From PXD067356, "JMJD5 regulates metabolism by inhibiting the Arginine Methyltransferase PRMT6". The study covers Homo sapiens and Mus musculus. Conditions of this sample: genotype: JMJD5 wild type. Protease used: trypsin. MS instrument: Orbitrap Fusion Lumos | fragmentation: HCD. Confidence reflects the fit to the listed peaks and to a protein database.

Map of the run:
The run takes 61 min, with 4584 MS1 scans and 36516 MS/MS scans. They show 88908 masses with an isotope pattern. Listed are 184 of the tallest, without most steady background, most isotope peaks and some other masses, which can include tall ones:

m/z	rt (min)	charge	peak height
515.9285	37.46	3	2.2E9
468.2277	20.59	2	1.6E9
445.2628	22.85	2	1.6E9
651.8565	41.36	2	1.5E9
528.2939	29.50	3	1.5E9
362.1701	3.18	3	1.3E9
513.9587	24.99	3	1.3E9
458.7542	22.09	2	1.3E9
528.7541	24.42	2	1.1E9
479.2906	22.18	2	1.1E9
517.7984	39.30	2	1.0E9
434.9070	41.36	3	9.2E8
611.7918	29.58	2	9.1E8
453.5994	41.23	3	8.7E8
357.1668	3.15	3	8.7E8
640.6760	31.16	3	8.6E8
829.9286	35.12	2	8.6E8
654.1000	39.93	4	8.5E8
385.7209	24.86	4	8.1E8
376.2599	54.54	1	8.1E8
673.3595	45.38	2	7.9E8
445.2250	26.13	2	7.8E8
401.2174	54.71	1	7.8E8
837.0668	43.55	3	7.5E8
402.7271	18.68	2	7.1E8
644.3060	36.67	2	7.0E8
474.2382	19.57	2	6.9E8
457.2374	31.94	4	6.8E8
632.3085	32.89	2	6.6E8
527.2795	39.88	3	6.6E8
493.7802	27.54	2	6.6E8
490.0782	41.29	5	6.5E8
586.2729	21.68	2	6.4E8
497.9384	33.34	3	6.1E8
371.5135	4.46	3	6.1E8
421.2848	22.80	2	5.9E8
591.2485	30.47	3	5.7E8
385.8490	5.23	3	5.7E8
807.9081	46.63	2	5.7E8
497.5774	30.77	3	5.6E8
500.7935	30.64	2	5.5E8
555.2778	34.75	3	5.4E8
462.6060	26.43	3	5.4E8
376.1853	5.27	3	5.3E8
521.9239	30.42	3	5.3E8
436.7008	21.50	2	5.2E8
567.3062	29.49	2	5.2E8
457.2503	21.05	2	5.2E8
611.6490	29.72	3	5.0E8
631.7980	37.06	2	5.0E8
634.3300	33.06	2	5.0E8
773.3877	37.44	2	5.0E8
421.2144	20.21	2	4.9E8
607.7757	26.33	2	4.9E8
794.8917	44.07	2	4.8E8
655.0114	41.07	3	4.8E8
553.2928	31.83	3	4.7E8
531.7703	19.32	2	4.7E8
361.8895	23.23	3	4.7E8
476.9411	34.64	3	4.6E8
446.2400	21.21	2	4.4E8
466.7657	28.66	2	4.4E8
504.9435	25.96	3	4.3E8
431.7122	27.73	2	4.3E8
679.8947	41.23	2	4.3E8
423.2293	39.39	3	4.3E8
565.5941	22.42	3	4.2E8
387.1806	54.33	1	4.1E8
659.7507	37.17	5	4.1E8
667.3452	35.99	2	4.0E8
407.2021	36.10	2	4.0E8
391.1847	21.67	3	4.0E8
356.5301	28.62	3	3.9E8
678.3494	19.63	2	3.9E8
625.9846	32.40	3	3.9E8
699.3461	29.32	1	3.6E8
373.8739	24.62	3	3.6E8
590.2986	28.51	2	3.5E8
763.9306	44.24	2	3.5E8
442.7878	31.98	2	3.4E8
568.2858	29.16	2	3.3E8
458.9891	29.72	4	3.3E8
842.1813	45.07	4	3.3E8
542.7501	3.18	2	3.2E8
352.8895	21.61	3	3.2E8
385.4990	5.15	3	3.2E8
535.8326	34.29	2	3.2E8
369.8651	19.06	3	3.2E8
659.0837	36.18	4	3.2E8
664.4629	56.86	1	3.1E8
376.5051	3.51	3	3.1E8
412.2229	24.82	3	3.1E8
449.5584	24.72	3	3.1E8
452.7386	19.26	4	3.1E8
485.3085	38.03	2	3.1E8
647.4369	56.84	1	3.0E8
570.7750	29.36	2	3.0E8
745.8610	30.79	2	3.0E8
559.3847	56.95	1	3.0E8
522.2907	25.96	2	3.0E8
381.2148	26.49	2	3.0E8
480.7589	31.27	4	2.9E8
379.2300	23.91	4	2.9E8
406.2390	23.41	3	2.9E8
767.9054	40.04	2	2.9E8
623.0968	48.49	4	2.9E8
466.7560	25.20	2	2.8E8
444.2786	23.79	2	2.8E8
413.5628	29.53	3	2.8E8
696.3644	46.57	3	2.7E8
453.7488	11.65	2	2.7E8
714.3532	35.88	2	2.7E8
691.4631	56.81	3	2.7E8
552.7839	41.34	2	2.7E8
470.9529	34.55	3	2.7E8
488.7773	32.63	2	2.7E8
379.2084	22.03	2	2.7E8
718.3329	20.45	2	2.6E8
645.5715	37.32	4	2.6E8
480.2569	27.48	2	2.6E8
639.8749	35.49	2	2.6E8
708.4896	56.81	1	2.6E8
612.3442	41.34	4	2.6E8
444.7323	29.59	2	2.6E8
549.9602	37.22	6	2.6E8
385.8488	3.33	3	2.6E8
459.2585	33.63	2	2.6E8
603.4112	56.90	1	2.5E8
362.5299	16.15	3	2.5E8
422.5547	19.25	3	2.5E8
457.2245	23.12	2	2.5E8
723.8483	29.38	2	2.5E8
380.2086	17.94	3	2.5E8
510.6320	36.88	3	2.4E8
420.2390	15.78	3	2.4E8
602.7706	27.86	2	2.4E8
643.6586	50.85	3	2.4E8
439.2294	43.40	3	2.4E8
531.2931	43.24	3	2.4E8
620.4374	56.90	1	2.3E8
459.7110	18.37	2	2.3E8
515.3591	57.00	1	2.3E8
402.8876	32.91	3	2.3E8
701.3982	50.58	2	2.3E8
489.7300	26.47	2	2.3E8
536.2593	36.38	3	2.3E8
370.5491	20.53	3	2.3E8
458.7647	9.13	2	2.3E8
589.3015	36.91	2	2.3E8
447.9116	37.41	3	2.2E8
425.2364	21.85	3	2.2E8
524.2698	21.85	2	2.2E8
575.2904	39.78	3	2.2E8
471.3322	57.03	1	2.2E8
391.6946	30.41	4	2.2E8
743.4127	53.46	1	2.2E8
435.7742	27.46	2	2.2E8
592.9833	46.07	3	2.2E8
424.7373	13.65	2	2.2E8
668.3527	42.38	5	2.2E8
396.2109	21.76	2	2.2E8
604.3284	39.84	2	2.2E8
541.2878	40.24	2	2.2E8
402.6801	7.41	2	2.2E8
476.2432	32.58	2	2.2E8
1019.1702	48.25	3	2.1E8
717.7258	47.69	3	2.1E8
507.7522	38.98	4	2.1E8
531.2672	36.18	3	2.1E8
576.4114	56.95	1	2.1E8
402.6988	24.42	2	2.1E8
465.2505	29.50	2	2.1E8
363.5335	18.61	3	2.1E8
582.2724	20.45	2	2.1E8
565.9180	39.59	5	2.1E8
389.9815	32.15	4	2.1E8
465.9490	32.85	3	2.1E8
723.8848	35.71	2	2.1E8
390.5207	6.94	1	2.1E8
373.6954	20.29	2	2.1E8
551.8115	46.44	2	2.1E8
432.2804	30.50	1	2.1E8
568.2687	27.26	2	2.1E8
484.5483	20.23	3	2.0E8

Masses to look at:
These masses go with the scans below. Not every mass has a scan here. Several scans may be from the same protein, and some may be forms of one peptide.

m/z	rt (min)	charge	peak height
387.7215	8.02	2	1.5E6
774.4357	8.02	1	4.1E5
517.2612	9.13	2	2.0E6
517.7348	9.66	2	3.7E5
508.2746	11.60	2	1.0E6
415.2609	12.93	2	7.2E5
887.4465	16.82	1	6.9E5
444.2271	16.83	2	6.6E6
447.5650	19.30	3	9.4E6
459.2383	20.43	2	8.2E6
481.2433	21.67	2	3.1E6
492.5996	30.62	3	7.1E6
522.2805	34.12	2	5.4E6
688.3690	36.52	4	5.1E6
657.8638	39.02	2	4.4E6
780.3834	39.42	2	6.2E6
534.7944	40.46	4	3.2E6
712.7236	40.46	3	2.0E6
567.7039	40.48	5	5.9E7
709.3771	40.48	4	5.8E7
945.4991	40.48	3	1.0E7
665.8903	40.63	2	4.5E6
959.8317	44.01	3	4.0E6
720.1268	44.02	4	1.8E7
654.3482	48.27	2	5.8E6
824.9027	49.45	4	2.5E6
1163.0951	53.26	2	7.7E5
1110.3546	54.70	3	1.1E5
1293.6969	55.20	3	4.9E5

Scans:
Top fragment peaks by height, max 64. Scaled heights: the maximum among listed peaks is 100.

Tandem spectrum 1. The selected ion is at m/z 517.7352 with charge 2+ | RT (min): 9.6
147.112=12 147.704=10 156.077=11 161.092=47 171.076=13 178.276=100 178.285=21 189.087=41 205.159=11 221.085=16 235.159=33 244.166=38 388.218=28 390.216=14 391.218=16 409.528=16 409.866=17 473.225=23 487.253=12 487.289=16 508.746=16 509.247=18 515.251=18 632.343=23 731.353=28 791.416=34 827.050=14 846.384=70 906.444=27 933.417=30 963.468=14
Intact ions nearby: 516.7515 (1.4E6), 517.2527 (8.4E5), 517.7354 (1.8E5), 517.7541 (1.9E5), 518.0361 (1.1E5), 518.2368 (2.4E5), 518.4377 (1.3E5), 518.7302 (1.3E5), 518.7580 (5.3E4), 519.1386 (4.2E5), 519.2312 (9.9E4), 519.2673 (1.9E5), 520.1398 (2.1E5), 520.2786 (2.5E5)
Fragment matches: {"147.112": "y1", "161.092": "a2", "171.076": "b2-H2O", "189.087": "b2", "244.166": "y2", "388.218": "y4", "487.289": "y5", "731.353": "y7", "846.384": "y8", "933.417": "y9"}
Peptide: TSDDEVGSPK, probability 99%

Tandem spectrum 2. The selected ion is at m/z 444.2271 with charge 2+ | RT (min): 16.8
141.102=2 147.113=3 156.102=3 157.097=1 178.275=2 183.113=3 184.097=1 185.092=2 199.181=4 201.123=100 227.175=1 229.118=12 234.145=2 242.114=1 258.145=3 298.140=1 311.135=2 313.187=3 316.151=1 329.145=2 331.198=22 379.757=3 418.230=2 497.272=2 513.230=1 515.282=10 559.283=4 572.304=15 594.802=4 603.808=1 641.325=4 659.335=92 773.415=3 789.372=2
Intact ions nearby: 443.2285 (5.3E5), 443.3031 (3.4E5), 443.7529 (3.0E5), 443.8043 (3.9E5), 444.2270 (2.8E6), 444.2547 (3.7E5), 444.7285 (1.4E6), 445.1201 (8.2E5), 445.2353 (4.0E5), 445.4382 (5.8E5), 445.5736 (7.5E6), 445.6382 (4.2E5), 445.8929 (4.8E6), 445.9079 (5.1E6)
Fragment matches: {"147.113": "y1", "157.097": "int(PS-CO)", "185.092": "int(PS)", "201.123": "a2", "229.118": "b2", "234.145": "y2", "242.114": "int(SGP)", "258.145": "y5++", "298.140": "b3-H2O", "313.187": "y3-H2O", "316.151": "b3", "329.145": "int(SGPS)", "331.198": "y3", "418.230": "y4", "497.272": "y5-H2O", "515.282": "y5", "572.304": "y6", "641.325": "y7-H2O", "659.335": "y7"}
Peptide: DISGPSPSK, probability 99%

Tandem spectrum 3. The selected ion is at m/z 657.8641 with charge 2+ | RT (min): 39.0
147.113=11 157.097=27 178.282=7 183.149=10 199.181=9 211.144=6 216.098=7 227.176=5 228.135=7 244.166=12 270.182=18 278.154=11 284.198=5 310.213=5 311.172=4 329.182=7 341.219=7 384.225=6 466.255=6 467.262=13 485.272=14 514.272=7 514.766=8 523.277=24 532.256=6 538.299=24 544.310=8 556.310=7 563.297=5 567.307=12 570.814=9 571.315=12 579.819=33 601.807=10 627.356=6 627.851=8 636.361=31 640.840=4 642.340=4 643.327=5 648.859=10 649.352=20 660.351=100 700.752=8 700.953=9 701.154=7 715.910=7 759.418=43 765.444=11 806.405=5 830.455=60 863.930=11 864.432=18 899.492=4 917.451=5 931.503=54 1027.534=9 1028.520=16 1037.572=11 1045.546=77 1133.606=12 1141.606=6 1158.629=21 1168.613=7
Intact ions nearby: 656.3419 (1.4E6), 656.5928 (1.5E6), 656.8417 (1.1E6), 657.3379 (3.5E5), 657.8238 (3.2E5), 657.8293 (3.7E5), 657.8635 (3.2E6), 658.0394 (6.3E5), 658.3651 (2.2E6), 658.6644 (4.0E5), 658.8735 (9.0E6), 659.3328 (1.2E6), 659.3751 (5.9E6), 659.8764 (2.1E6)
Fragment matches: {"147.113": "y1", "157.097": "b1", "216.098": "int(NT)", "228.135": "int(LN)", "270.182": "b2", "278.154": "y2", "311.172": "int(LNT-H2O)", "329.182": "int(LNT)", "384.225": "b3", "466.255": "y8++", "467.262": "b4-H2O", "485.272": "b4", "514.272": "y9-H2O++", "514.766": "y9-NH3++", "523.277": "y9++", "538.299": "b5-H2O", "556.310": "b5", "563.297": "y4", "570.814": "y10-H2O++", "579.819": "y10++", "642.340": "y5-H2O", "643.327": "y5-NH3", "648.859": "parent-H2O++", "649.352": "parent-NH3++", "660.351": "y5", "759.418": "y6", "830.455": "y7", "931.503": "y8", "1027.534": "y9-H2O", "1028.520": "y9-NH3", "1037.572": "b9", "1045.546": "y9", "1141.606": "y10-NH3", "1158.629": "y10", "1168.613": "b10"}
Peptide: (carb)-LLNTAVPREMK, probability 85%

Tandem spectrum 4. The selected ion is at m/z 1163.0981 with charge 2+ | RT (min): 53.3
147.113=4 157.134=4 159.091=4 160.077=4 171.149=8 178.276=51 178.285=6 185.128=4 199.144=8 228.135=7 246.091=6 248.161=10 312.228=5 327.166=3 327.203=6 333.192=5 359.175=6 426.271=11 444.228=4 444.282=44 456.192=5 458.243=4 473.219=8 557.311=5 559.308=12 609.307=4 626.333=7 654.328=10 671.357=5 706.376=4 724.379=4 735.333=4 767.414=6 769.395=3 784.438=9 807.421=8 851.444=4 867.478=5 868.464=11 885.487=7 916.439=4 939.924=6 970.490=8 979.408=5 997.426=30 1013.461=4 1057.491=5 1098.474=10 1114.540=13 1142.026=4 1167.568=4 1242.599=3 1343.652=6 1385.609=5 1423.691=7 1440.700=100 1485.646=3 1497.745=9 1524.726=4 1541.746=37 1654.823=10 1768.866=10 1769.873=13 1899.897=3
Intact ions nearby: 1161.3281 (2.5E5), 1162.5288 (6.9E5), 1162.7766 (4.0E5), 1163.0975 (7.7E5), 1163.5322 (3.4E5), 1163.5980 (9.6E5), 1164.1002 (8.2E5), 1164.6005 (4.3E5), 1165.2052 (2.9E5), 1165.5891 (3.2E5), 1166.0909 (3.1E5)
Fragment matches: {"147.113": "y1", "171.149": "a2", "199.144": "b2", "228.135": "int(LN)", "246.091": "int(NM)", "248.161": "y2", "312.228": "b3", "327.166": "int(PTQ)", "327.203": "int(VLN)", "359.175": "int(LNM)", "426.271": "b4", "444.282": "y4", "458.243": "int(VLNM)", "473.219": "int(LNMN)", "557.311": "b5", "559.308": "y5", "654.328": "b6-NH3", "671.357": "b6", "706.376": "y6", "767.414": "b7-NH3", "784.438": "b7", "807.421": "y7", "867.478": "b8-H2O", "868.464": "b8-NH3", "885.487": "b8", "970.490": "y8", "1114.540": "y10", "1242.599": "y11", "1343.652": "y12", "1440.700": "y13", "1524.726": "y14-NH3", "1541.746": "y14", "1654.823": "y15", "1768.866": "y16", "1769.873": "y16 isotope"}
Peptide: VVLNMNLTPTQGSYTFDPVTK, probability 99%

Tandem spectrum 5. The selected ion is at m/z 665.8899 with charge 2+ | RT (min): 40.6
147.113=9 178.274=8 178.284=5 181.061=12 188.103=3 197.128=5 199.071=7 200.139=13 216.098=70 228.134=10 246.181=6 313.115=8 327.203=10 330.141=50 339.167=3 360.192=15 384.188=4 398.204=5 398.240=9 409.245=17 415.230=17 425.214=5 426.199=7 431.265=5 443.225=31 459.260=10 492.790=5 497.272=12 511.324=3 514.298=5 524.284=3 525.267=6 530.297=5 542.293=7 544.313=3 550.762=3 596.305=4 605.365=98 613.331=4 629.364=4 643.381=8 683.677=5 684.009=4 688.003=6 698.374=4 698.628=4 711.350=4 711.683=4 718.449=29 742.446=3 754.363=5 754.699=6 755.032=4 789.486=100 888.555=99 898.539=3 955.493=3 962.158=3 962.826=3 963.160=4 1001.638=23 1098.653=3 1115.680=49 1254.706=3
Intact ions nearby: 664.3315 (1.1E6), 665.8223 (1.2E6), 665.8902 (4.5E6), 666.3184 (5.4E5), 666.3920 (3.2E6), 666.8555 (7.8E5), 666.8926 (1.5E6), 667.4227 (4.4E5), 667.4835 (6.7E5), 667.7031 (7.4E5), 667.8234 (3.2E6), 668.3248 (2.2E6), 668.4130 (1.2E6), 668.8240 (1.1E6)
Fragment matches: {"147.113": "y1", "188.103": "a2", "197.128": "int(PV)", "199.071": "b2-NH3", "200.139": "int(NL-CO)", "216.098": "b2", "228.134": "int(NL)", "246.181": "y2", "313.115": "b3-NH3", "327.203": "int(NLV)", "330.141": "b3", "360.192": "int(PVY)", "398.240": "int(NLVA)", "409.245": "y3", "415.230": "a4", "425.214": "b4-H2O", "426.199": "b4-NH3", "443.225": "b4", "459.260": "int(PVYV)", "514.298": "a5", "524.284": "b5-H2O", "525.267": "b5-NH3", "542.293": "b5", "596.305": "b6-NH3", "605.365": "y5", "613.331": "b6", "718.449": "y6", "789.486": "y7", "888.555": "y8", "1001.638": "y9", "1098.653": "y10-NH3", "1115.680": "y10"}
Peptide: SQNLVAIPVYVK, probability 99%

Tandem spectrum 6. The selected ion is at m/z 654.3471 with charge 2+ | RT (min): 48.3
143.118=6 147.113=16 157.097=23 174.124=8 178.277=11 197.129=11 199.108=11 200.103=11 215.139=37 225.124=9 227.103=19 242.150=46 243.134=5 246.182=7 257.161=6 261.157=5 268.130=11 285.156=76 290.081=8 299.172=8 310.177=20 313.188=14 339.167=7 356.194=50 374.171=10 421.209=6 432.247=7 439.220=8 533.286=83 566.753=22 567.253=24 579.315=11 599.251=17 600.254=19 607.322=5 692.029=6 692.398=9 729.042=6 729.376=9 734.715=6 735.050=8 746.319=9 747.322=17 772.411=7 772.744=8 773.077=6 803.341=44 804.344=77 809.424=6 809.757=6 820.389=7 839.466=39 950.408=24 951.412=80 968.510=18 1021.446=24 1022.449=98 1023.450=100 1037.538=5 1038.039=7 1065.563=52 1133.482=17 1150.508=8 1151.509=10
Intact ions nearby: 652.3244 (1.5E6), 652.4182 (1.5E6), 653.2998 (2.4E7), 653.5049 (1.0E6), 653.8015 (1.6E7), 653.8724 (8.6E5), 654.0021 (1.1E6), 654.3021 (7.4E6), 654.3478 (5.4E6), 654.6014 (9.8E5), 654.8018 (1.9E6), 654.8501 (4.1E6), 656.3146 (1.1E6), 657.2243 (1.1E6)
Fragment matches: {"147.113": "y1", "215.139": "a2", "225.124": "b2-H2O", "243.134": "b2", "246.182": "y2", "374.171": "int(PEF)", "432.247": "y4", "533.286": "y9++", "579.315": "y5", "692.398": "y6", "729.376": "b6", "839.466": "y7", "968.510": "y8", "1065.563": "y9"}
Peptide: EIPEFLFGEVK, probability 99%

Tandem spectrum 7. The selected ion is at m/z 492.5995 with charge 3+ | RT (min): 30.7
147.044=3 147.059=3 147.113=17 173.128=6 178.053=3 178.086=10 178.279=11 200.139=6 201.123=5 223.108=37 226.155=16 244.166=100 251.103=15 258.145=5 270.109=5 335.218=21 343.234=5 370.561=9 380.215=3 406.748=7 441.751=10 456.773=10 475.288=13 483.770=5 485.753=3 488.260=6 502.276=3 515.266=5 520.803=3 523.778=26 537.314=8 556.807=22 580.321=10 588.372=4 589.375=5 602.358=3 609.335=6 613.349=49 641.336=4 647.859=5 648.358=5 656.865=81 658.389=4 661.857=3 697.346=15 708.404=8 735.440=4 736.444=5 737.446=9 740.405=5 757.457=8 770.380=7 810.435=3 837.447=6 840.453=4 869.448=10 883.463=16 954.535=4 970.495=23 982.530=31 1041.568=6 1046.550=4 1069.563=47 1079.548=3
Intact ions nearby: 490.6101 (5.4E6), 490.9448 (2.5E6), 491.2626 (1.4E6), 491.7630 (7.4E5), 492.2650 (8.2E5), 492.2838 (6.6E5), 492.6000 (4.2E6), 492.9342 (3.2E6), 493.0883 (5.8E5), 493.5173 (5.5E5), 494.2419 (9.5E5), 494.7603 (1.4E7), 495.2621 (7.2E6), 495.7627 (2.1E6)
Fragment matches: {"147.113": "y1", "173.128": "int(SL-CO)", "201.123": "int(SL)", "223.108": "a2", "226.155": "y2-H2O", "244.166": "y2", "251.103": "b2", "343.234": "y3", "483.770": "y8-NH3++", "556.807": "y9++", "613.349": "y10++", "647.859": "y11-H2O++", "648.358": "y11-NH3++", "656.865": "y11++"}
Peptide: YSLEQRLNEVPK, probability 99%

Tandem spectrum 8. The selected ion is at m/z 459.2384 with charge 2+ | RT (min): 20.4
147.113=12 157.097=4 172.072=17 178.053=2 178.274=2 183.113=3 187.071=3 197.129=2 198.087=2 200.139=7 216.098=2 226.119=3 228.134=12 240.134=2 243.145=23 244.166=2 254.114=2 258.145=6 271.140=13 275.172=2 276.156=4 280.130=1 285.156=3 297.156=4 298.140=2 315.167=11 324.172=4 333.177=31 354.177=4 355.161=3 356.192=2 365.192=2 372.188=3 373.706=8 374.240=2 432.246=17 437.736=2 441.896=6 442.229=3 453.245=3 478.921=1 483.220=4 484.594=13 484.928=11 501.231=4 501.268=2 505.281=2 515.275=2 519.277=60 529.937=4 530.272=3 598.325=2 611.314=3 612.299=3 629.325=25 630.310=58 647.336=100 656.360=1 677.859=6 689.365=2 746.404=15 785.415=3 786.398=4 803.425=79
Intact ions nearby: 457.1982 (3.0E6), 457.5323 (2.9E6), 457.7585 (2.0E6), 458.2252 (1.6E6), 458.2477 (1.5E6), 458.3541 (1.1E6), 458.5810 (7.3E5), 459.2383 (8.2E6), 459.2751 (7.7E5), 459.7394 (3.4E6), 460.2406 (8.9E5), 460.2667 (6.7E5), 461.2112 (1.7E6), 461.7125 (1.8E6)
Fragment matches: {"147.113": "y1", "157.097": "int(GV)", "172.072": "b2", "200.139": "int(VQ-CO)", "228.134": "int(VQ)", "243.145": "a3", "254.114": "b3-NH3", "258.145": "y2-NH3", "271.140": "b3", "275.172": "y2", "285.156": "int(GVQ)", "315.167": "y6-H2O++", "324.172": "y6++", "365.192": "y7-NH3++", "373.706": "y7++", "374.240": "y3", "629.325": "y6-H2O", "630.310": "y6-NH3", "647.336": "y6", "746.404": "y7", "785.415": "y8-H2O", "786.398": "y8-NH3", "803.425": "y8"}
Peptide: NGVDTGVQK, probability 75%

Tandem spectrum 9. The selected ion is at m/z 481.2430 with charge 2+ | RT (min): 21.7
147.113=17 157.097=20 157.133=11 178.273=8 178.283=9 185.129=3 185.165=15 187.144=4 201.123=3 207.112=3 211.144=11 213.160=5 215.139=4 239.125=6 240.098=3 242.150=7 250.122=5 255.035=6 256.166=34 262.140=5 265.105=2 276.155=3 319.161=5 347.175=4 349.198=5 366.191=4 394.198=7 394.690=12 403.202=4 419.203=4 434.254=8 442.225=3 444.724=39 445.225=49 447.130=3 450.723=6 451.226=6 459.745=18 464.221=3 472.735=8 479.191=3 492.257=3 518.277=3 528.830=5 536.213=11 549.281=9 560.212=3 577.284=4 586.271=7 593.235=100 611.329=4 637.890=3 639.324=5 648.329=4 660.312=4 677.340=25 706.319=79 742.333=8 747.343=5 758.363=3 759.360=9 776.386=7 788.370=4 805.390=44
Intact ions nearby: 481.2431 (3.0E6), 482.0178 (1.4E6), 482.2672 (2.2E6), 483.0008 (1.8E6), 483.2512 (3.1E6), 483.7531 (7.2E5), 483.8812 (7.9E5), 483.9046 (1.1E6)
Fragment matches: {"147.113": "y1", "157.097": "b2", "185.165": "int(VL-CO)", "213.160": "int(VL)", "256.166": "b3", "262.140": "y2", "319.161": "y3", "403.202": "y8++", "479.191": "y4", "536.213": "y5", "593.235": "y6", "706.319": "y7", "805.390": "y8"}
Peptide: GVVLGGC(cam)GDK, probability 99%

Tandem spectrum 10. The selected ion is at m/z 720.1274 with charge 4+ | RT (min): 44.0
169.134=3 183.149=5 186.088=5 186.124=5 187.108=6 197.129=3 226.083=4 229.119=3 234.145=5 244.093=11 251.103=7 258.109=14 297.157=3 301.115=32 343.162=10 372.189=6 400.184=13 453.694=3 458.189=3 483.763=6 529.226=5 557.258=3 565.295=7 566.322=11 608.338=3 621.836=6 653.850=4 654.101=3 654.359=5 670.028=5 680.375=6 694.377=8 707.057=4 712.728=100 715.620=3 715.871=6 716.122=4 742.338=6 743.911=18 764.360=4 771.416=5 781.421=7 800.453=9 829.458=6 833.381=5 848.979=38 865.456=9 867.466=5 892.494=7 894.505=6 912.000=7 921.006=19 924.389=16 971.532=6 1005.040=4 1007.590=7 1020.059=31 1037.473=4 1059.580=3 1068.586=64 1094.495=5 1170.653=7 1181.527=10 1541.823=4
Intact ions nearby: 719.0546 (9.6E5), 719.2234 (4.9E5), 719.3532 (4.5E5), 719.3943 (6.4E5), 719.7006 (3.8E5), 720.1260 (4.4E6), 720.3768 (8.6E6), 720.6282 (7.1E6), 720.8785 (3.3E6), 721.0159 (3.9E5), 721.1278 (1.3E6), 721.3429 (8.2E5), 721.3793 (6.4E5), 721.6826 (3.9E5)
Fragment matches: {"169.134": "int(VP-CO)", "186.088": "b2", "197.129": "int(VP)", "226.083": "int(EN-H2O)", "229.119": "int(VE)", "244.093": "int(EN)", "301.115": "b3", "343.162": "int(VEN)", "372.189": "a4", "400.184": "b4", "458.189": "int(DVEN)", "529.226": "b5", "654.359": "y10++", "680.375": "y17+++", "712.728": "y18+++", "715.620": "parent-H2O++++", "715.871": "parent-NH3++++", "716.122": "parent-NH3++++ isotope", "742.338": "b7", "771.416": "y12++", "781.421": "y6", "865.456": "y14++", "894.505": "y7", "971.532": "y16++", "1007.590": "y8", "1020.059": "y17++", "1059.580": "y18-H2O++", "1068.586": "y18++", "1170.653": "y9", "1541.823": "y12"}
Peptide: (carb)-AADVENVPPVISTPHHYLISIYRDK, probability 85%

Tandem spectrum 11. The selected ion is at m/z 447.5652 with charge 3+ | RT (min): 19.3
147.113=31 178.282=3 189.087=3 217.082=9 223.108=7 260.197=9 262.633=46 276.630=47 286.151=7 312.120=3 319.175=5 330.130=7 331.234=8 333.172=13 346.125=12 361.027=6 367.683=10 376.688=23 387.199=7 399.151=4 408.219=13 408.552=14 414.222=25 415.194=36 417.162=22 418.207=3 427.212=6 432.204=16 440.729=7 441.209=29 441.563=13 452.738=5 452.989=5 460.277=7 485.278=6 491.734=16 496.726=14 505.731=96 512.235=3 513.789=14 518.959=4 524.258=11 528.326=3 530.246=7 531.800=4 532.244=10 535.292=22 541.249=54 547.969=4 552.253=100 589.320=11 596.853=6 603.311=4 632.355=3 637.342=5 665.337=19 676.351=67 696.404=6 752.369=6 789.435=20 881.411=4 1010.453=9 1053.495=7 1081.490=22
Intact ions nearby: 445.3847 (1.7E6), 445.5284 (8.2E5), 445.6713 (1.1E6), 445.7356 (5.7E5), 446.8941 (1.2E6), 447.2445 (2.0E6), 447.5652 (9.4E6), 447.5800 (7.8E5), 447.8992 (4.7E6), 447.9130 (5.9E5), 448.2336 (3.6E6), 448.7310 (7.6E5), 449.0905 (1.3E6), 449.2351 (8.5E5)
Fragment matches: {"147.113": "y1", "189.087": "int(SE-CO)", "217.082": "int(SE)", "260.197": "y2", "276.630": "b4++", "286.151": "b2", "312.120": "int(EEA-H2O)", "330.130": "int(EEA)", "331.234": "y3", "333.172": "b5++", "346.125": "int(SEE)", "367.683": "b6-H2O++", "376.688": "b6++", "387.199": "a3", "415.194": "b3", "417.162": "int(SEEA)", "432.204": "b7-H2O++", "441.209": "b7++", "441.563": "parent-H2O+++", "460.277": "y4", "496.726": "b8-H2O++", "505.731": "b8++", "524.258": "a4", "532.244": "b9-H2O++", "541.249": "b9++", "552.253": "b4", "589.320": "y5", "637.342": "a5", "665.337": "b5", "676.351": "y6", "752.369": "b6", "789.435": "y7", "881.411": "b7", "1010.453": "b8", "1053.495": "a9", "1081.490": "b9"}
Peptide: REEHLSEEAIK, probability 99%

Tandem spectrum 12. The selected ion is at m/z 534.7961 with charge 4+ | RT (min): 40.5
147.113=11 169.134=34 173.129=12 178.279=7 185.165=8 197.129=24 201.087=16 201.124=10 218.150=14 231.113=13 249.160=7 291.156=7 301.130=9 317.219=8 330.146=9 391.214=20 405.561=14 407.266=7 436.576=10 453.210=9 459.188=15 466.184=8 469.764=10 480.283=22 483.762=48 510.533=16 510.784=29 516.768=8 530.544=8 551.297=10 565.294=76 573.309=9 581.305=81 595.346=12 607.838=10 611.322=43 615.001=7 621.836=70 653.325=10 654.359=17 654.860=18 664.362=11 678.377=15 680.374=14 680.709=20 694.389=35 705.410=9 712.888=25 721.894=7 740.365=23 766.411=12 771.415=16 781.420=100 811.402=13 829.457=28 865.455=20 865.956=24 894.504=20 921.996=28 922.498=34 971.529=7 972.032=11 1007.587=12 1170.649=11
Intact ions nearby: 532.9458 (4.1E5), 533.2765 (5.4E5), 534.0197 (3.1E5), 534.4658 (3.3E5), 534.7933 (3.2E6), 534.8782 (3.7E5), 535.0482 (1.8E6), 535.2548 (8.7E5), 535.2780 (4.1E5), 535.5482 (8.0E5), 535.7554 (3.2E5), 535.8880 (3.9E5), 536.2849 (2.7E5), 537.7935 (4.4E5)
Against scan 10, the neutral mass is about 741.33 Da lighter. Shared peaks include that scan's y7, y8, y9, y10++, y12++, y14++, y16++ and y17+++.
Fragment matches: {"147.113": "y1", "169.134": "int(PV-CO)", "173.129": "int(IS-CO)", "197.129": "int(PV)", "201.124": "int(IS)", "291.156": "y4++", "301.130": "int(HY)", "391.214": "y6++", "407.266": "b4", "436.576": "y10+++", "483.762": "b9++", "510.533": "y17++++", "510.784": "y17++++ isotope", "530.544": "parent-NH3++++", "565.294": "b10++", "581.305": "y4", "595.346": "b6", "615.001": "y15+++", "621.836": "b11++", "654.359": "y10++", "654.860": "y10++ isotope", "678.377": "b12++", "680.374": "y17+++", "680.709": "y17+++ isotope", "694.389": "y5", "712.888": "b13-H2O++", "721.894": "b13++", "771.415": "y12++", "781.420": "y6", "829.457": "b8", "865.455": "y14++", "865.956": "y14++ isotope", "894.504": "y7", "921.996": "y15++", "922.498": "y15++ isotope", "971.529": "y16++", "972.032": "y16++ isotope", "1007.587": "y8", "1170.649": "y9"}
Peptide: PPVISTPHHYLISIYRDK, probability 99%

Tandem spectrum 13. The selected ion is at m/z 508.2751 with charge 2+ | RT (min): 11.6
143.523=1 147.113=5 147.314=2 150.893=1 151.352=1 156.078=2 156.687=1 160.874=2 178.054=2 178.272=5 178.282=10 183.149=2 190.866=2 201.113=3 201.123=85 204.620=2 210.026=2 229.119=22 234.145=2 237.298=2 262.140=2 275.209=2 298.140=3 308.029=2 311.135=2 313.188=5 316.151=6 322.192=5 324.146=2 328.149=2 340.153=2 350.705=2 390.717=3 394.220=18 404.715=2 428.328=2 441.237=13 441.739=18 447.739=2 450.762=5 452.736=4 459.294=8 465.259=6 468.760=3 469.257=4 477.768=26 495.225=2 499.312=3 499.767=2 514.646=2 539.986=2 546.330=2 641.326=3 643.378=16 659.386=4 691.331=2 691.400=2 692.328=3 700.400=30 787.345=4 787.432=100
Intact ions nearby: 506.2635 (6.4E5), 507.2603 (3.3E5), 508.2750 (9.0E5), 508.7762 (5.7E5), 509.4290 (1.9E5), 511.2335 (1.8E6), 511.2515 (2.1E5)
Relative to scan 2, this peptide measures about 128.10 Da heavier. Shared peaks include scan 2's b2, b3 and y1. Shifted by that mass, divided by the ion's charge: that scan's y3 to 459.294 (y4 here), y4 to 546.330 (y5 here), y5 to 643.378 (y6 here), y5++ to 322.192 (y6++ here), y6 to 700.400 (y7 here).
Fragment matches: {"147.113": "y1", "201.123": "a2", "229.119": "b2", "275.209": "y2", "298.140": "b3-H2O", "313.188": "y6-H2O++", "316.151": "b3", "322.192": "y6++", "350.705": "y7++", "394.220": "y8++", "450.762": "y9++", "459.294": "y4", "499.767": "parent-NH3++", "546.330": "y5", "643.378": "y6", "700.400": "y7", "787.432": "y8"}
Peptide: DISGPSPSKK, probability 99%

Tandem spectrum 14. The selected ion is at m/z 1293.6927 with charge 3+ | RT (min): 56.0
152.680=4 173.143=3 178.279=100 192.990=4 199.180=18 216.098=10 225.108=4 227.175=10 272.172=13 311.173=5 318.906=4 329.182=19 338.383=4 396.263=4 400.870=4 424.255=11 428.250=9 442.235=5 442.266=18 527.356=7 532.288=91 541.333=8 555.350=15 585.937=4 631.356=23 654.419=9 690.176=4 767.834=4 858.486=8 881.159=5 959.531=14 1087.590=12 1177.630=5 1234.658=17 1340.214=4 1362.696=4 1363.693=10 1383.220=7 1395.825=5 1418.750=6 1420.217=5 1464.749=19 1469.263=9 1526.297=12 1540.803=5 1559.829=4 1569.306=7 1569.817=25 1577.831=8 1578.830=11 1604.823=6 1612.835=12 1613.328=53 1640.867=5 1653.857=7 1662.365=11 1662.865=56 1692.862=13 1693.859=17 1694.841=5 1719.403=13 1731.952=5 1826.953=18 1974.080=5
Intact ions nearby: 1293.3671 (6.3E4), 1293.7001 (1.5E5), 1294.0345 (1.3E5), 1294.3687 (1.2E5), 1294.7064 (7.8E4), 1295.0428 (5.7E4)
Fragment matches: {"199.180": "a2", "216.098": "int(SQ)", "227.175": "b2", "272.172": "y2", "311.173": "int(ISQ-H2O)", "329.182": "int(ISQ)", "424.255": "b4-H2O", "428.250": "int(SQIV)", "442.266": "b4", "527.356": "a5", "532.288": "y4", "555.350": "b5", "631.356": "y5", "654.419": "b6", "858.486": "y7", "959.531": "y8", "1087.590": "y9", "1234.658": "y10", "1363.693": "y11", "1464.749": "y12", "1526.297": "y27++", "1559.829": "y13-H2O", "1569.817": "y28++", "1577.831": "y13", "1578.830": "y13 isotope", "1604.823": "y29-NH3++", "1613.328": "y29++", "1653.857": "y30-H2O++", "1662.865": "y30++", "1692.862": "y14", "1693.859": "y14 isotope", "1719.403": "y31++", "1731.952": "b16", "1826.953": "y33++"}
Peptide: LISQIVSSITASLRFDGALN(deam)VDLTEFQTNLVPYPR, probability 30%

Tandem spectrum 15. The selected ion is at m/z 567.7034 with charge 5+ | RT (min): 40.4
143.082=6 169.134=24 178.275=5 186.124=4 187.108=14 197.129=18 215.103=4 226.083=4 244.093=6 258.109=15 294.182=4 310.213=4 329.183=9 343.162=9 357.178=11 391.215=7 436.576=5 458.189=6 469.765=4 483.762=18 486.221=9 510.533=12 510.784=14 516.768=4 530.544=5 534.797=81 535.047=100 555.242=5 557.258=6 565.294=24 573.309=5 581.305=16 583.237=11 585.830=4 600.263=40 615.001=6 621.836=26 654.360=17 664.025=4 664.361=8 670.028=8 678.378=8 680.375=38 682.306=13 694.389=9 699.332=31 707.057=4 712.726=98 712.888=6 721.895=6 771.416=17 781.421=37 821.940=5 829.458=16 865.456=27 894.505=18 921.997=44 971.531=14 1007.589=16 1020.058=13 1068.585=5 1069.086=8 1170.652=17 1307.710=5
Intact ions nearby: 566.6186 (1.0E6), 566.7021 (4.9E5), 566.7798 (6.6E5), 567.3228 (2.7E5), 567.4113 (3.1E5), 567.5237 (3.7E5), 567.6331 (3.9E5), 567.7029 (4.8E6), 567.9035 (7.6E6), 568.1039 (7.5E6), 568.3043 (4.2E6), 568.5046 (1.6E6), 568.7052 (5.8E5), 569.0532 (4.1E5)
Relative to scan 10, the neutral mass is about 43.00 Da lighter. Shared peaks include that scan's y10++, y12++, y14++, y16++, y17++, y17+++, y18++ and y18+++. Moved by the same mass: scan 10's b3 to 258.109, b4 to 357.178, b5 to 486.221, b7 to 699.332.
Fragment matches: {"143.082": "b2", "169.134": "int(VP-CO)", "187.108": "int(DV-CO)", "197.129": "int(VP)", "215.103": "int(DV)", "226.083": "int(EN-H2O)", "244.093": "int(EN)", "258.109": "b3", "294.182": "int(VPP)", "310.213": "int(PVI)", "329.183": "a4", "343.162": "int(VEN)", "357.178": "b4", "391.215": "y6++", "436.576": "y10+++", "458.189": "int(DVEN)", "486.221": "b5", "581.305": "y4", "583.237": "b6-NH3", "585.830": "y9++", "600.263": "b6", "615.001": "y15+++", "654.360": "y10++", "680.375": "y17+++", "682.306": "b7-NH3", "694.389": "y5", "699.332": "b7", "712.726": "y18+++", "771.416": "y12++", "781.421": "y6", "821.940": "y13++", "865.456": "y14++", "894.505": "y7", "921.997": "y15++", "971.531": "y16++", "1007.589": "y8", "1020.058": "y17++", "1068.585": "y18++", "1069.086": "y18++ isotope", "1170.652": "y9", "1307.710": "y10"}
Peptide: AADVENVPPVISTPHHYLISIYRDK, probability 99%

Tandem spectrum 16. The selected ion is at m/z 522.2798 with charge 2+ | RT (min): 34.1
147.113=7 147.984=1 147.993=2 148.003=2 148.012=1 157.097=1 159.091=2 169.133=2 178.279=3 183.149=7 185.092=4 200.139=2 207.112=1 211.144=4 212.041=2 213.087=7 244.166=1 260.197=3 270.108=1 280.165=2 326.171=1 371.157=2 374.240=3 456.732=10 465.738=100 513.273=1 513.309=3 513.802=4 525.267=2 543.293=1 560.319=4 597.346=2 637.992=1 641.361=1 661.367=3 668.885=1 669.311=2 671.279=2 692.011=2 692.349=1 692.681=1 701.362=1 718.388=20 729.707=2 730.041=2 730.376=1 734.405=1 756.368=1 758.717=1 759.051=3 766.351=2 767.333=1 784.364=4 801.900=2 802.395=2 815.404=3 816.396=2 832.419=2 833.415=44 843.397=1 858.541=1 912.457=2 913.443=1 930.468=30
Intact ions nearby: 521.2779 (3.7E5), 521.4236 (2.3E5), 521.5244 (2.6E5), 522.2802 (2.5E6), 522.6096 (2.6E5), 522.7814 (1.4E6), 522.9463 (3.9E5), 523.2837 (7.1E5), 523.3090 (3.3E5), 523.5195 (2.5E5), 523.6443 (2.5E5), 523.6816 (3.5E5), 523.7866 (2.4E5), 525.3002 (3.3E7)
Fragment matches: {"147.113": "y1", "159.091": "W immonium", "183.149": "a2", "185.092": "int(PD-CO)", "211.144": "b2", "213.087": "int(PD)", "260.197": "y2", "270.108": "int(PDG)", "326.171": "b3", "371.157": "int(PDGT)", "374.240": "y3", "456.732": "y8-H2O++", "465.738": "y8++", "513.273": "parent-H2O++", "543.293": "y4-NH3", "560.319": "y4", "661.367": "y5", "671.279": "int(PDGTWN)", "701.362": "y6-NH3", "718.388": "y6", "756.368": "a7", "766.351": "b7-H2O", "767.333": "b7-NH3", "784.364": "b7", "815.404": "y7-H2O", "816.396": "y7-NH3", "833.415": "y7", "912.457": "y8-H2O", "913.443": "y8-NH3", "930.468": "y8"}
Peptide: LPDGTWNLK, probability 99%

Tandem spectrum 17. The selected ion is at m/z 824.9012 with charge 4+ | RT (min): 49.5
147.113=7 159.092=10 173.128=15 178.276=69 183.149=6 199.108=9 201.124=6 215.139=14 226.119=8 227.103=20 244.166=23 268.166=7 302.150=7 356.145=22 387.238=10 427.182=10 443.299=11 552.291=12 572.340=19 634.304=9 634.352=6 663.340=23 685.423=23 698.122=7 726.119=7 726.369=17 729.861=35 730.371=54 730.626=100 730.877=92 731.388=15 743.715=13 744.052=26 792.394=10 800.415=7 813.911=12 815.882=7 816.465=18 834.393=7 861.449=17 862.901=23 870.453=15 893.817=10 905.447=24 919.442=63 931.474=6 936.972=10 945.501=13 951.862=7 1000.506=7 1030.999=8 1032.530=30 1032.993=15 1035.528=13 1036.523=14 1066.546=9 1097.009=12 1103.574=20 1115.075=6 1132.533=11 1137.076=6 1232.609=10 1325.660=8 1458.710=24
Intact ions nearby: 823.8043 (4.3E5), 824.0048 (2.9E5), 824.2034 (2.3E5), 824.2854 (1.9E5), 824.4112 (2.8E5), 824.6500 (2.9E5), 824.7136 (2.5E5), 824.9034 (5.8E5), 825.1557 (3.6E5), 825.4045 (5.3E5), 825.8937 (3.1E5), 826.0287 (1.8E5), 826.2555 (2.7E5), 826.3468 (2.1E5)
Fragment matches: no ion series assigned
Peptide: unassigned

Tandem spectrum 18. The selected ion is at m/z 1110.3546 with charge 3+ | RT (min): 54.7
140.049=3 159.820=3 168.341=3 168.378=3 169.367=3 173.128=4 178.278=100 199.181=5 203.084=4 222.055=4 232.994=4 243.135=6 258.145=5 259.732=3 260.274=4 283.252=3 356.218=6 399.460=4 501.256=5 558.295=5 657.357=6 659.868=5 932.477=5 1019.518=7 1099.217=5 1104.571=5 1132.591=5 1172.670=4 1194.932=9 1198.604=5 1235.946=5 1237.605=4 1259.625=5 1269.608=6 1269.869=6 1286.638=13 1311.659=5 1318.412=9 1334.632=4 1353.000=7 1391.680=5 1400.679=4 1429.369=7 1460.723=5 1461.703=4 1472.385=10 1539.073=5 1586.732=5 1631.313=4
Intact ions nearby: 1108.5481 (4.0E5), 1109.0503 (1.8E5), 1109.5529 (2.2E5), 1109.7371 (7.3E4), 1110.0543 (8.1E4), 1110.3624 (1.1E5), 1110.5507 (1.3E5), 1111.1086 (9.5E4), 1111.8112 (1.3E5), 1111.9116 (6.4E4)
Fragment matches: no ion series assigned
Peptide: none found

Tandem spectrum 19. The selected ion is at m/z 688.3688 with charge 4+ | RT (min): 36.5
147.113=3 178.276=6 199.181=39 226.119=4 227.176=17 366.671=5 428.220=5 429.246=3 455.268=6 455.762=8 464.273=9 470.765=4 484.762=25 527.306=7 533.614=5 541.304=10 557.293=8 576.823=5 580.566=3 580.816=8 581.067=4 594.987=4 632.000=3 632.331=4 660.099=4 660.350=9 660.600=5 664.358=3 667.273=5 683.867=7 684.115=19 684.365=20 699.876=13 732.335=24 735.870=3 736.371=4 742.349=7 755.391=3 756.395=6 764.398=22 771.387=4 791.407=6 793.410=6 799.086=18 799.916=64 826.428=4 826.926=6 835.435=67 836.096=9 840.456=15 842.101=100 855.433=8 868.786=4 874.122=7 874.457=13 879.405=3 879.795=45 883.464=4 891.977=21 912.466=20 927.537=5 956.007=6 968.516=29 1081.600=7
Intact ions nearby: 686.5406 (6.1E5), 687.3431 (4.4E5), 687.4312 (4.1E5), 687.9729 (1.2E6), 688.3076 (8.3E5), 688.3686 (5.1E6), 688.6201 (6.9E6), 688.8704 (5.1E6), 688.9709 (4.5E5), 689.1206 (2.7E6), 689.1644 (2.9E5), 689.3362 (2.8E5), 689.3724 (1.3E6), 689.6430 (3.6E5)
Fragment matches: no ion series assigned
Peptide: not identified

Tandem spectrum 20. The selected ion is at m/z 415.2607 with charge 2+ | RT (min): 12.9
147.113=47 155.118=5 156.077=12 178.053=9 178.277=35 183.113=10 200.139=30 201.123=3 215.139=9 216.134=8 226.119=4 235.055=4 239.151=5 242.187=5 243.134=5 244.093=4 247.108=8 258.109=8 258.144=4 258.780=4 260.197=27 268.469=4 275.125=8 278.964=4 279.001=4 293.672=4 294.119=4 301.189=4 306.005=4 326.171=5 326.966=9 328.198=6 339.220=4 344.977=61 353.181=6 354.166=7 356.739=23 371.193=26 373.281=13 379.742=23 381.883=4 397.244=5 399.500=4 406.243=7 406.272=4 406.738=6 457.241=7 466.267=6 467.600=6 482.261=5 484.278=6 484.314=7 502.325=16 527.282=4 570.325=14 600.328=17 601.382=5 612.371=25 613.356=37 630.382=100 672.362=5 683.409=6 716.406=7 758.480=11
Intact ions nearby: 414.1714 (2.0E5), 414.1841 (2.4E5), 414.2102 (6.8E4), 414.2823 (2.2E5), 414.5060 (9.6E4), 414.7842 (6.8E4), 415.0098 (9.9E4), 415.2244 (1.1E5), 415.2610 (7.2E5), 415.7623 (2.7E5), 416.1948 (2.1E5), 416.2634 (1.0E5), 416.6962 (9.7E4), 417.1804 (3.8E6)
Fragment matches: {"147.113": "y1", "183.113": "b2-NH3", "200.139": "b2", "215.139": "int(EI-CO)", "242.187": "y2-H2O", "243.134": "int(EI)", "258.109": "int(QE)", "260.197": "y2", "328.198": "b3", "353.181": "int(QEI-H2O)", "371.193": "int(QEI)", "373.281": "y3", "379.742": "y6++", "457.241": "b4", "484.278": "int(QEIL)", "484.314": "y4-H2O", "502.325": "y4", "570.325": "b5", "612.371": "y5-H2O", "613.356": "y5-NH3", "630.382": "y5", "683.409": "b6", "758.480": "y6"}
Peptide: AKQEILK, probability 99%

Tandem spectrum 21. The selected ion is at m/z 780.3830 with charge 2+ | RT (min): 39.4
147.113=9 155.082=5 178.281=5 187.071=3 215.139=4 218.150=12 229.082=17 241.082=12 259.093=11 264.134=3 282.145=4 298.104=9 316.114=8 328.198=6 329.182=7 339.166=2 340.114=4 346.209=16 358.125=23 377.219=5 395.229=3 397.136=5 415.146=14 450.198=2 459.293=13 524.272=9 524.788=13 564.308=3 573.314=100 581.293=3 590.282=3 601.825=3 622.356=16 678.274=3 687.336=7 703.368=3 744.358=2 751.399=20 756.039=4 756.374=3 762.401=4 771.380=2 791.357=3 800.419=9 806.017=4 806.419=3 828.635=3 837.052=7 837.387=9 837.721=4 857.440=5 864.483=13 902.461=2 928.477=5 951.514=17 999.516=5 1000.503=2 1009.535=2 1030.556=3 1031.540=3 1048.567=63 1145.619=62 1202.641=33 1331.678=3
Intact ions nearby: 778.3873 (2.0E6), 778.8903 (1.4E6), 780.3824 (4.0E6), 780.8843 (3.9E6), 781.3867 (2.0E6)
Fragment matches: {"147.113": "y1", "155.082": "int(GP)", "187.071": "int(EG)", "218.150": "y2", "229.082": "b2", "241.082": "int(EE-H2O)", "259.093": "int(EE)", "264.134": "int(PPS-H2O)", "282.145": "int(PPS)", "298.104": "int(EEG-H2O)", "316.114": "int(EEG)", "328.198": "y3-H2O", "329.182": "y3-NH3", "339.166": "int(GPPS)", "340.114": "b3-H2O", "346.209": "y3", "358.125": "b3", "395.229": "int(PPSL)", "397.136": "b4-H2O", "415.146": "b4", "459.293": "y4", "524.272": "int(PPSLE)", "524.788": "y9++", "564.308": "y10-H2O++", "573.314": "y10++", "590.282": "int(PSLEY)", "601.825": "y11++", "622.356": "y5", "678.274": "b7-H2O", "687.336": "int(PPSLEY)", "703.368": "int(PSLEYI)", "751.399": "y6", "771.380": "parent-H2O++", "791.357": "b8-H2O", "864.483": "y7", "951.514": "y8", "1030.556": "y9-H2O", "1031.540": "y9-NH3", "1048.567": "y9", "1145.619": "y10", "1202.641": "y11", "1331.678": "y12"}
Peptide: (ac)-GEEGPPSLEYIQAK, probability 99%

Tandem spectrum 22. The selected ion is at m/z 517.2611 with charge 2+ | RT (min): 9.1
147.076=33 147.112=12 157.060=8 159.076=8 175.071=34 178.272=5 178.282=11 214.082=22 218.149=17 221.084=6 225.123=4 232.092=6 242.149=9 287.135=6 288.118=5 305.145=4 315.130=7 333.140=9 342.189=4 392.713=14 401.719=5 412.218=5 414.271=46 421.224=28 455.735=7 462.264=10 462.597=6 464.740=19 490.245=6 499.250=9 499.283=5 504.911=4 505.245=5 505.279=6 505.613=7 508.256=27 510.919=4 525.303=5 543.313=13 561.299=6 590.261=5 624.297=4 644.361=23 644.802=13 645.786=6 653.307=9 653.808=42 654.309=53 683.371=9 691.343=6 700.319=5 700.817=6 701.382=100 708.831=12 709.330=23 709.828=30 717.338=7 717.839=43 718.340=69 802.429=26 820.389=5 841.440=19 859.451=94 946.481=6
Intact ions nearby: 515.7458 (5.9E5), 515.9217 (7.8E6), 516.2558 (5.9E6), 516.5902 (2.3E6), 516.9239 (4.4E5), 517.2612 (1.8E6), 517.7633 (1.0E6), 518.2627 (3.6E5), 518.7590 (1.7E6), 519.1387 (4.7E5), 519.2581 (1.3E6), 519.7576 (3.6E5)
Fragment matches: {"147.076": "a2", "147.112": "y1", "157.060": "b2-H2O", "159.076": "int(GT)", "175.071": "b2", "214.082": "b3-H2O", "218.149": "y2", "232.092": "b3", "288.118": "int(GTE)", "305.145": "a4", "315.130": "b4-H2O", "333.140": "b4", "342.189": "y7-H2O++", "392.713": "y8-H2O++", "401.719": "y8++", "414.271": "y4", "421.224": "y9-H2O++", "464.740": "y10-H2O++", "508.256": "parent-H2O++", "525.303": "y5-H2O", "543.313": "y5", "644.361": "y6", "683.371": "y7-H2O", "701.382": "y7", "802.429": "y8", "841.440": "y9-H2O", "859.451": "y9", "946.481": "y10"}
Peptide: SSGTGTEPVAK, probability 99%

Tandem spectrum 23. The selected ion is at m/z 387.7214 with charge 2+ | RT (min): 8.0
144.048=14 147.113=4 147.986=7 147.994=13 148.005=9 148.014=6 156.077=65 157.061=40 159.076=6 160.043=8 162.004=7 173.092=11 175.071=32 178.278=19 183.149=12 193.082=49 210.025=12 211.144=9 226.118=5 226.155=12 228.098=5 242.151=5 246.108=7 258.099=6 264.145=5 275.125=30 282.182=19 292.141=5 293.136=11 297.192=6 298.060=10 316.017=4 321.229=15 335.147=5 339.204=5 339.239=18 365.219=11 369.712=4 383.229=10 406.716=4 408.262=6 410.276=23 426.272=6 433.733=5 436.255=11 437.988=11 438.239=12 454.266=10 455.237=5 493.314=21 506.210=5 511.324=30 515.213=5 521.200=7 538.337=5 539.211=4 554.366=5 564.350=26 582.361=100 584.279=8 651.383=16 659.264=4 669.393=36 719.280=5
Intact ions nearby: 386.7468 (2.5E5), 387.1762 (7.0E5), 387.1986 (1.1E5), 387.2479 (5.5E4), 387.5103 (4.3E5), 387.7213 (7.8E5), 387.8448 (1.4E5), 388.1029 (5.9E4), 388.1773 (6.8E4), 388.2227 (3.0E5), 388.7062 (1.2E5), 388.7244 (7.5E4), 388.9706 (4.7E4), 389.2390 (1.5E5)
Fragment matches: {"159.076": "int(AS)", "173.092": "int(AT)", "175.071": "y2-H2O", "183.149": "int(PI-CO)", "193.082": "y2", "211.144": "int(PI)", "226.155": "b2", "246.108": "y3-H2O", "282.182": "int(PIA)", "321.229": "b3-H2O", "339.239": "b3", "383.229": "int(PIAT)", "410.276": "b4", "454.266": "int(PIATA)", "493.314": "b5-H2O", "511.324": "b5", "554.366": "a6", "564.350": "b6-H2O", "582.361": "b6", "651.383": "b7-H2O", "669.393": "b7"}
Peptide: KPIATASS, probability 99%

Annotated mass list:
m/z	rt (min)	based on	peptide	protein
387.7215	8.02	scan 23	KPIATASS	MTMR4
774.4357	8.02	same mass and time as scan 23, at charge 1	KPIATASS	MTMR4
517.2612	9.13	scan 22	SSGTGTEPVAK	AFTPH
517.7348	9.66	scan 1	TSDDEVGSPK	AFTPH
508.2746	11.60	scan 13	DISGPSPSKK	APIP
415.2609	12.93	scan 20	AKQEILK	NSL1
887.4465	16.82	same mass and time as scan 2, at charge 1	DISGPSPSK	APIP
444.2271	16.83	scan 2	DISGPSPSK	APIP
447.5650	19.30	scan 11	REEHLSEEAIK	AFTPH
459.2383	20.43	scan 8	NGVDTGVQK (uncertain)	-
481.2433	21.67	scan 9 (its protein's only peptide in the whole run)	GVVLGGC(cam)GDK	ABAT (rests on one peptide)
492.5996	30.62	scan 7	YSLEQRLNEVPK	PKN2
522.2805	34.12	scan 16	LPDGTWNLK	DYRK1A
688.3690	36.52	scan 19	unassigned	-
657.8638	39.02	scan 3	(carb)-LLNTAVPREMK	MTMR4
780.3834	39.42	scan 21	(ac)-GEEGPPSLEYIQAK	MTMR4
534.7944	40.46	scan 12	PPVISTPHHYLISIYRDK	AP3M1
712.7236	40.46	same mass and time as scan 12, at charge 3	PPVISTPHHYLISIYRDK	AP3M1
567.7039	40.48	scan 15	AADVENVPPVISTPHHYLISIYRDK	AP3M1
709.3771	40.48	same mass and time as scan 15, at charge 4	AADVENVPPVISTPHHYLISIYRDK	AP3M1
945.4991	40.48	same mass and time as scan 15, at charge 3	AADVENVPPVISTPHHYLISIYRDK	AP3M1
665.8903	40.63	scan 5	SQNLVAIPVYVK	AP3M1
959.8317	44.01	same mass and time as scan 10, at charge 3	(carb)-AADVENVPPVISTPHHYLISIYRDK	AP3M1
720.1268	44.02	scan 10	(carb)-AADVENVPPVISTPHHYLISIYRDK	AP3M1
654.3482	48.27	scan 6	EIPEFLFGEVK	KRBA1
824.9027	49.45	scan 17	unassigned	-
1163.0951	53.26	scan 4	VVLNMNLTPTQGSYTFDPVTK	AP3M1
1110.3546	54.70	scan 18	unassigned	-
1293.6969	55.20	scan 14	LISQIVSSITASLRFDGALN(deam)VDLTEFQTNLVPYPR (only a guess)	TUBA1B (or a close relative), if the peptide is right

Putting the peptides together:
- Scans 1, 11 and 22: 3 peptides of Aftiphilin (AFTPH, Q6ULP2). These scans cover residues 375-384, 517-527 and 892-902 of its 936 residues.
- Scans 2 and 13: 2 peptides of Methylthioribulose-1-phosphate dehydratase (APIP, Q96GX9). These scans cover residues 82-91 of its 242 residues.
- Scans 3, 21 and 23: 3 peptides of Phosphatidylinositol-3,5-bisphosphate 3-phosphatase MTMR4 (MTMR4, Q9NYA4). These scans cover residues 2-15, 704-714 and 1188-1195 of its 1195 residues.
- Scans 4, 5, 10, 12 and 15: 4 peptides of AP-3 complex subunit mu-1 (AP3M1, Q9Y2T2). These scans cover residues 39-63, 266-277 and 317-337 of its 418 residues.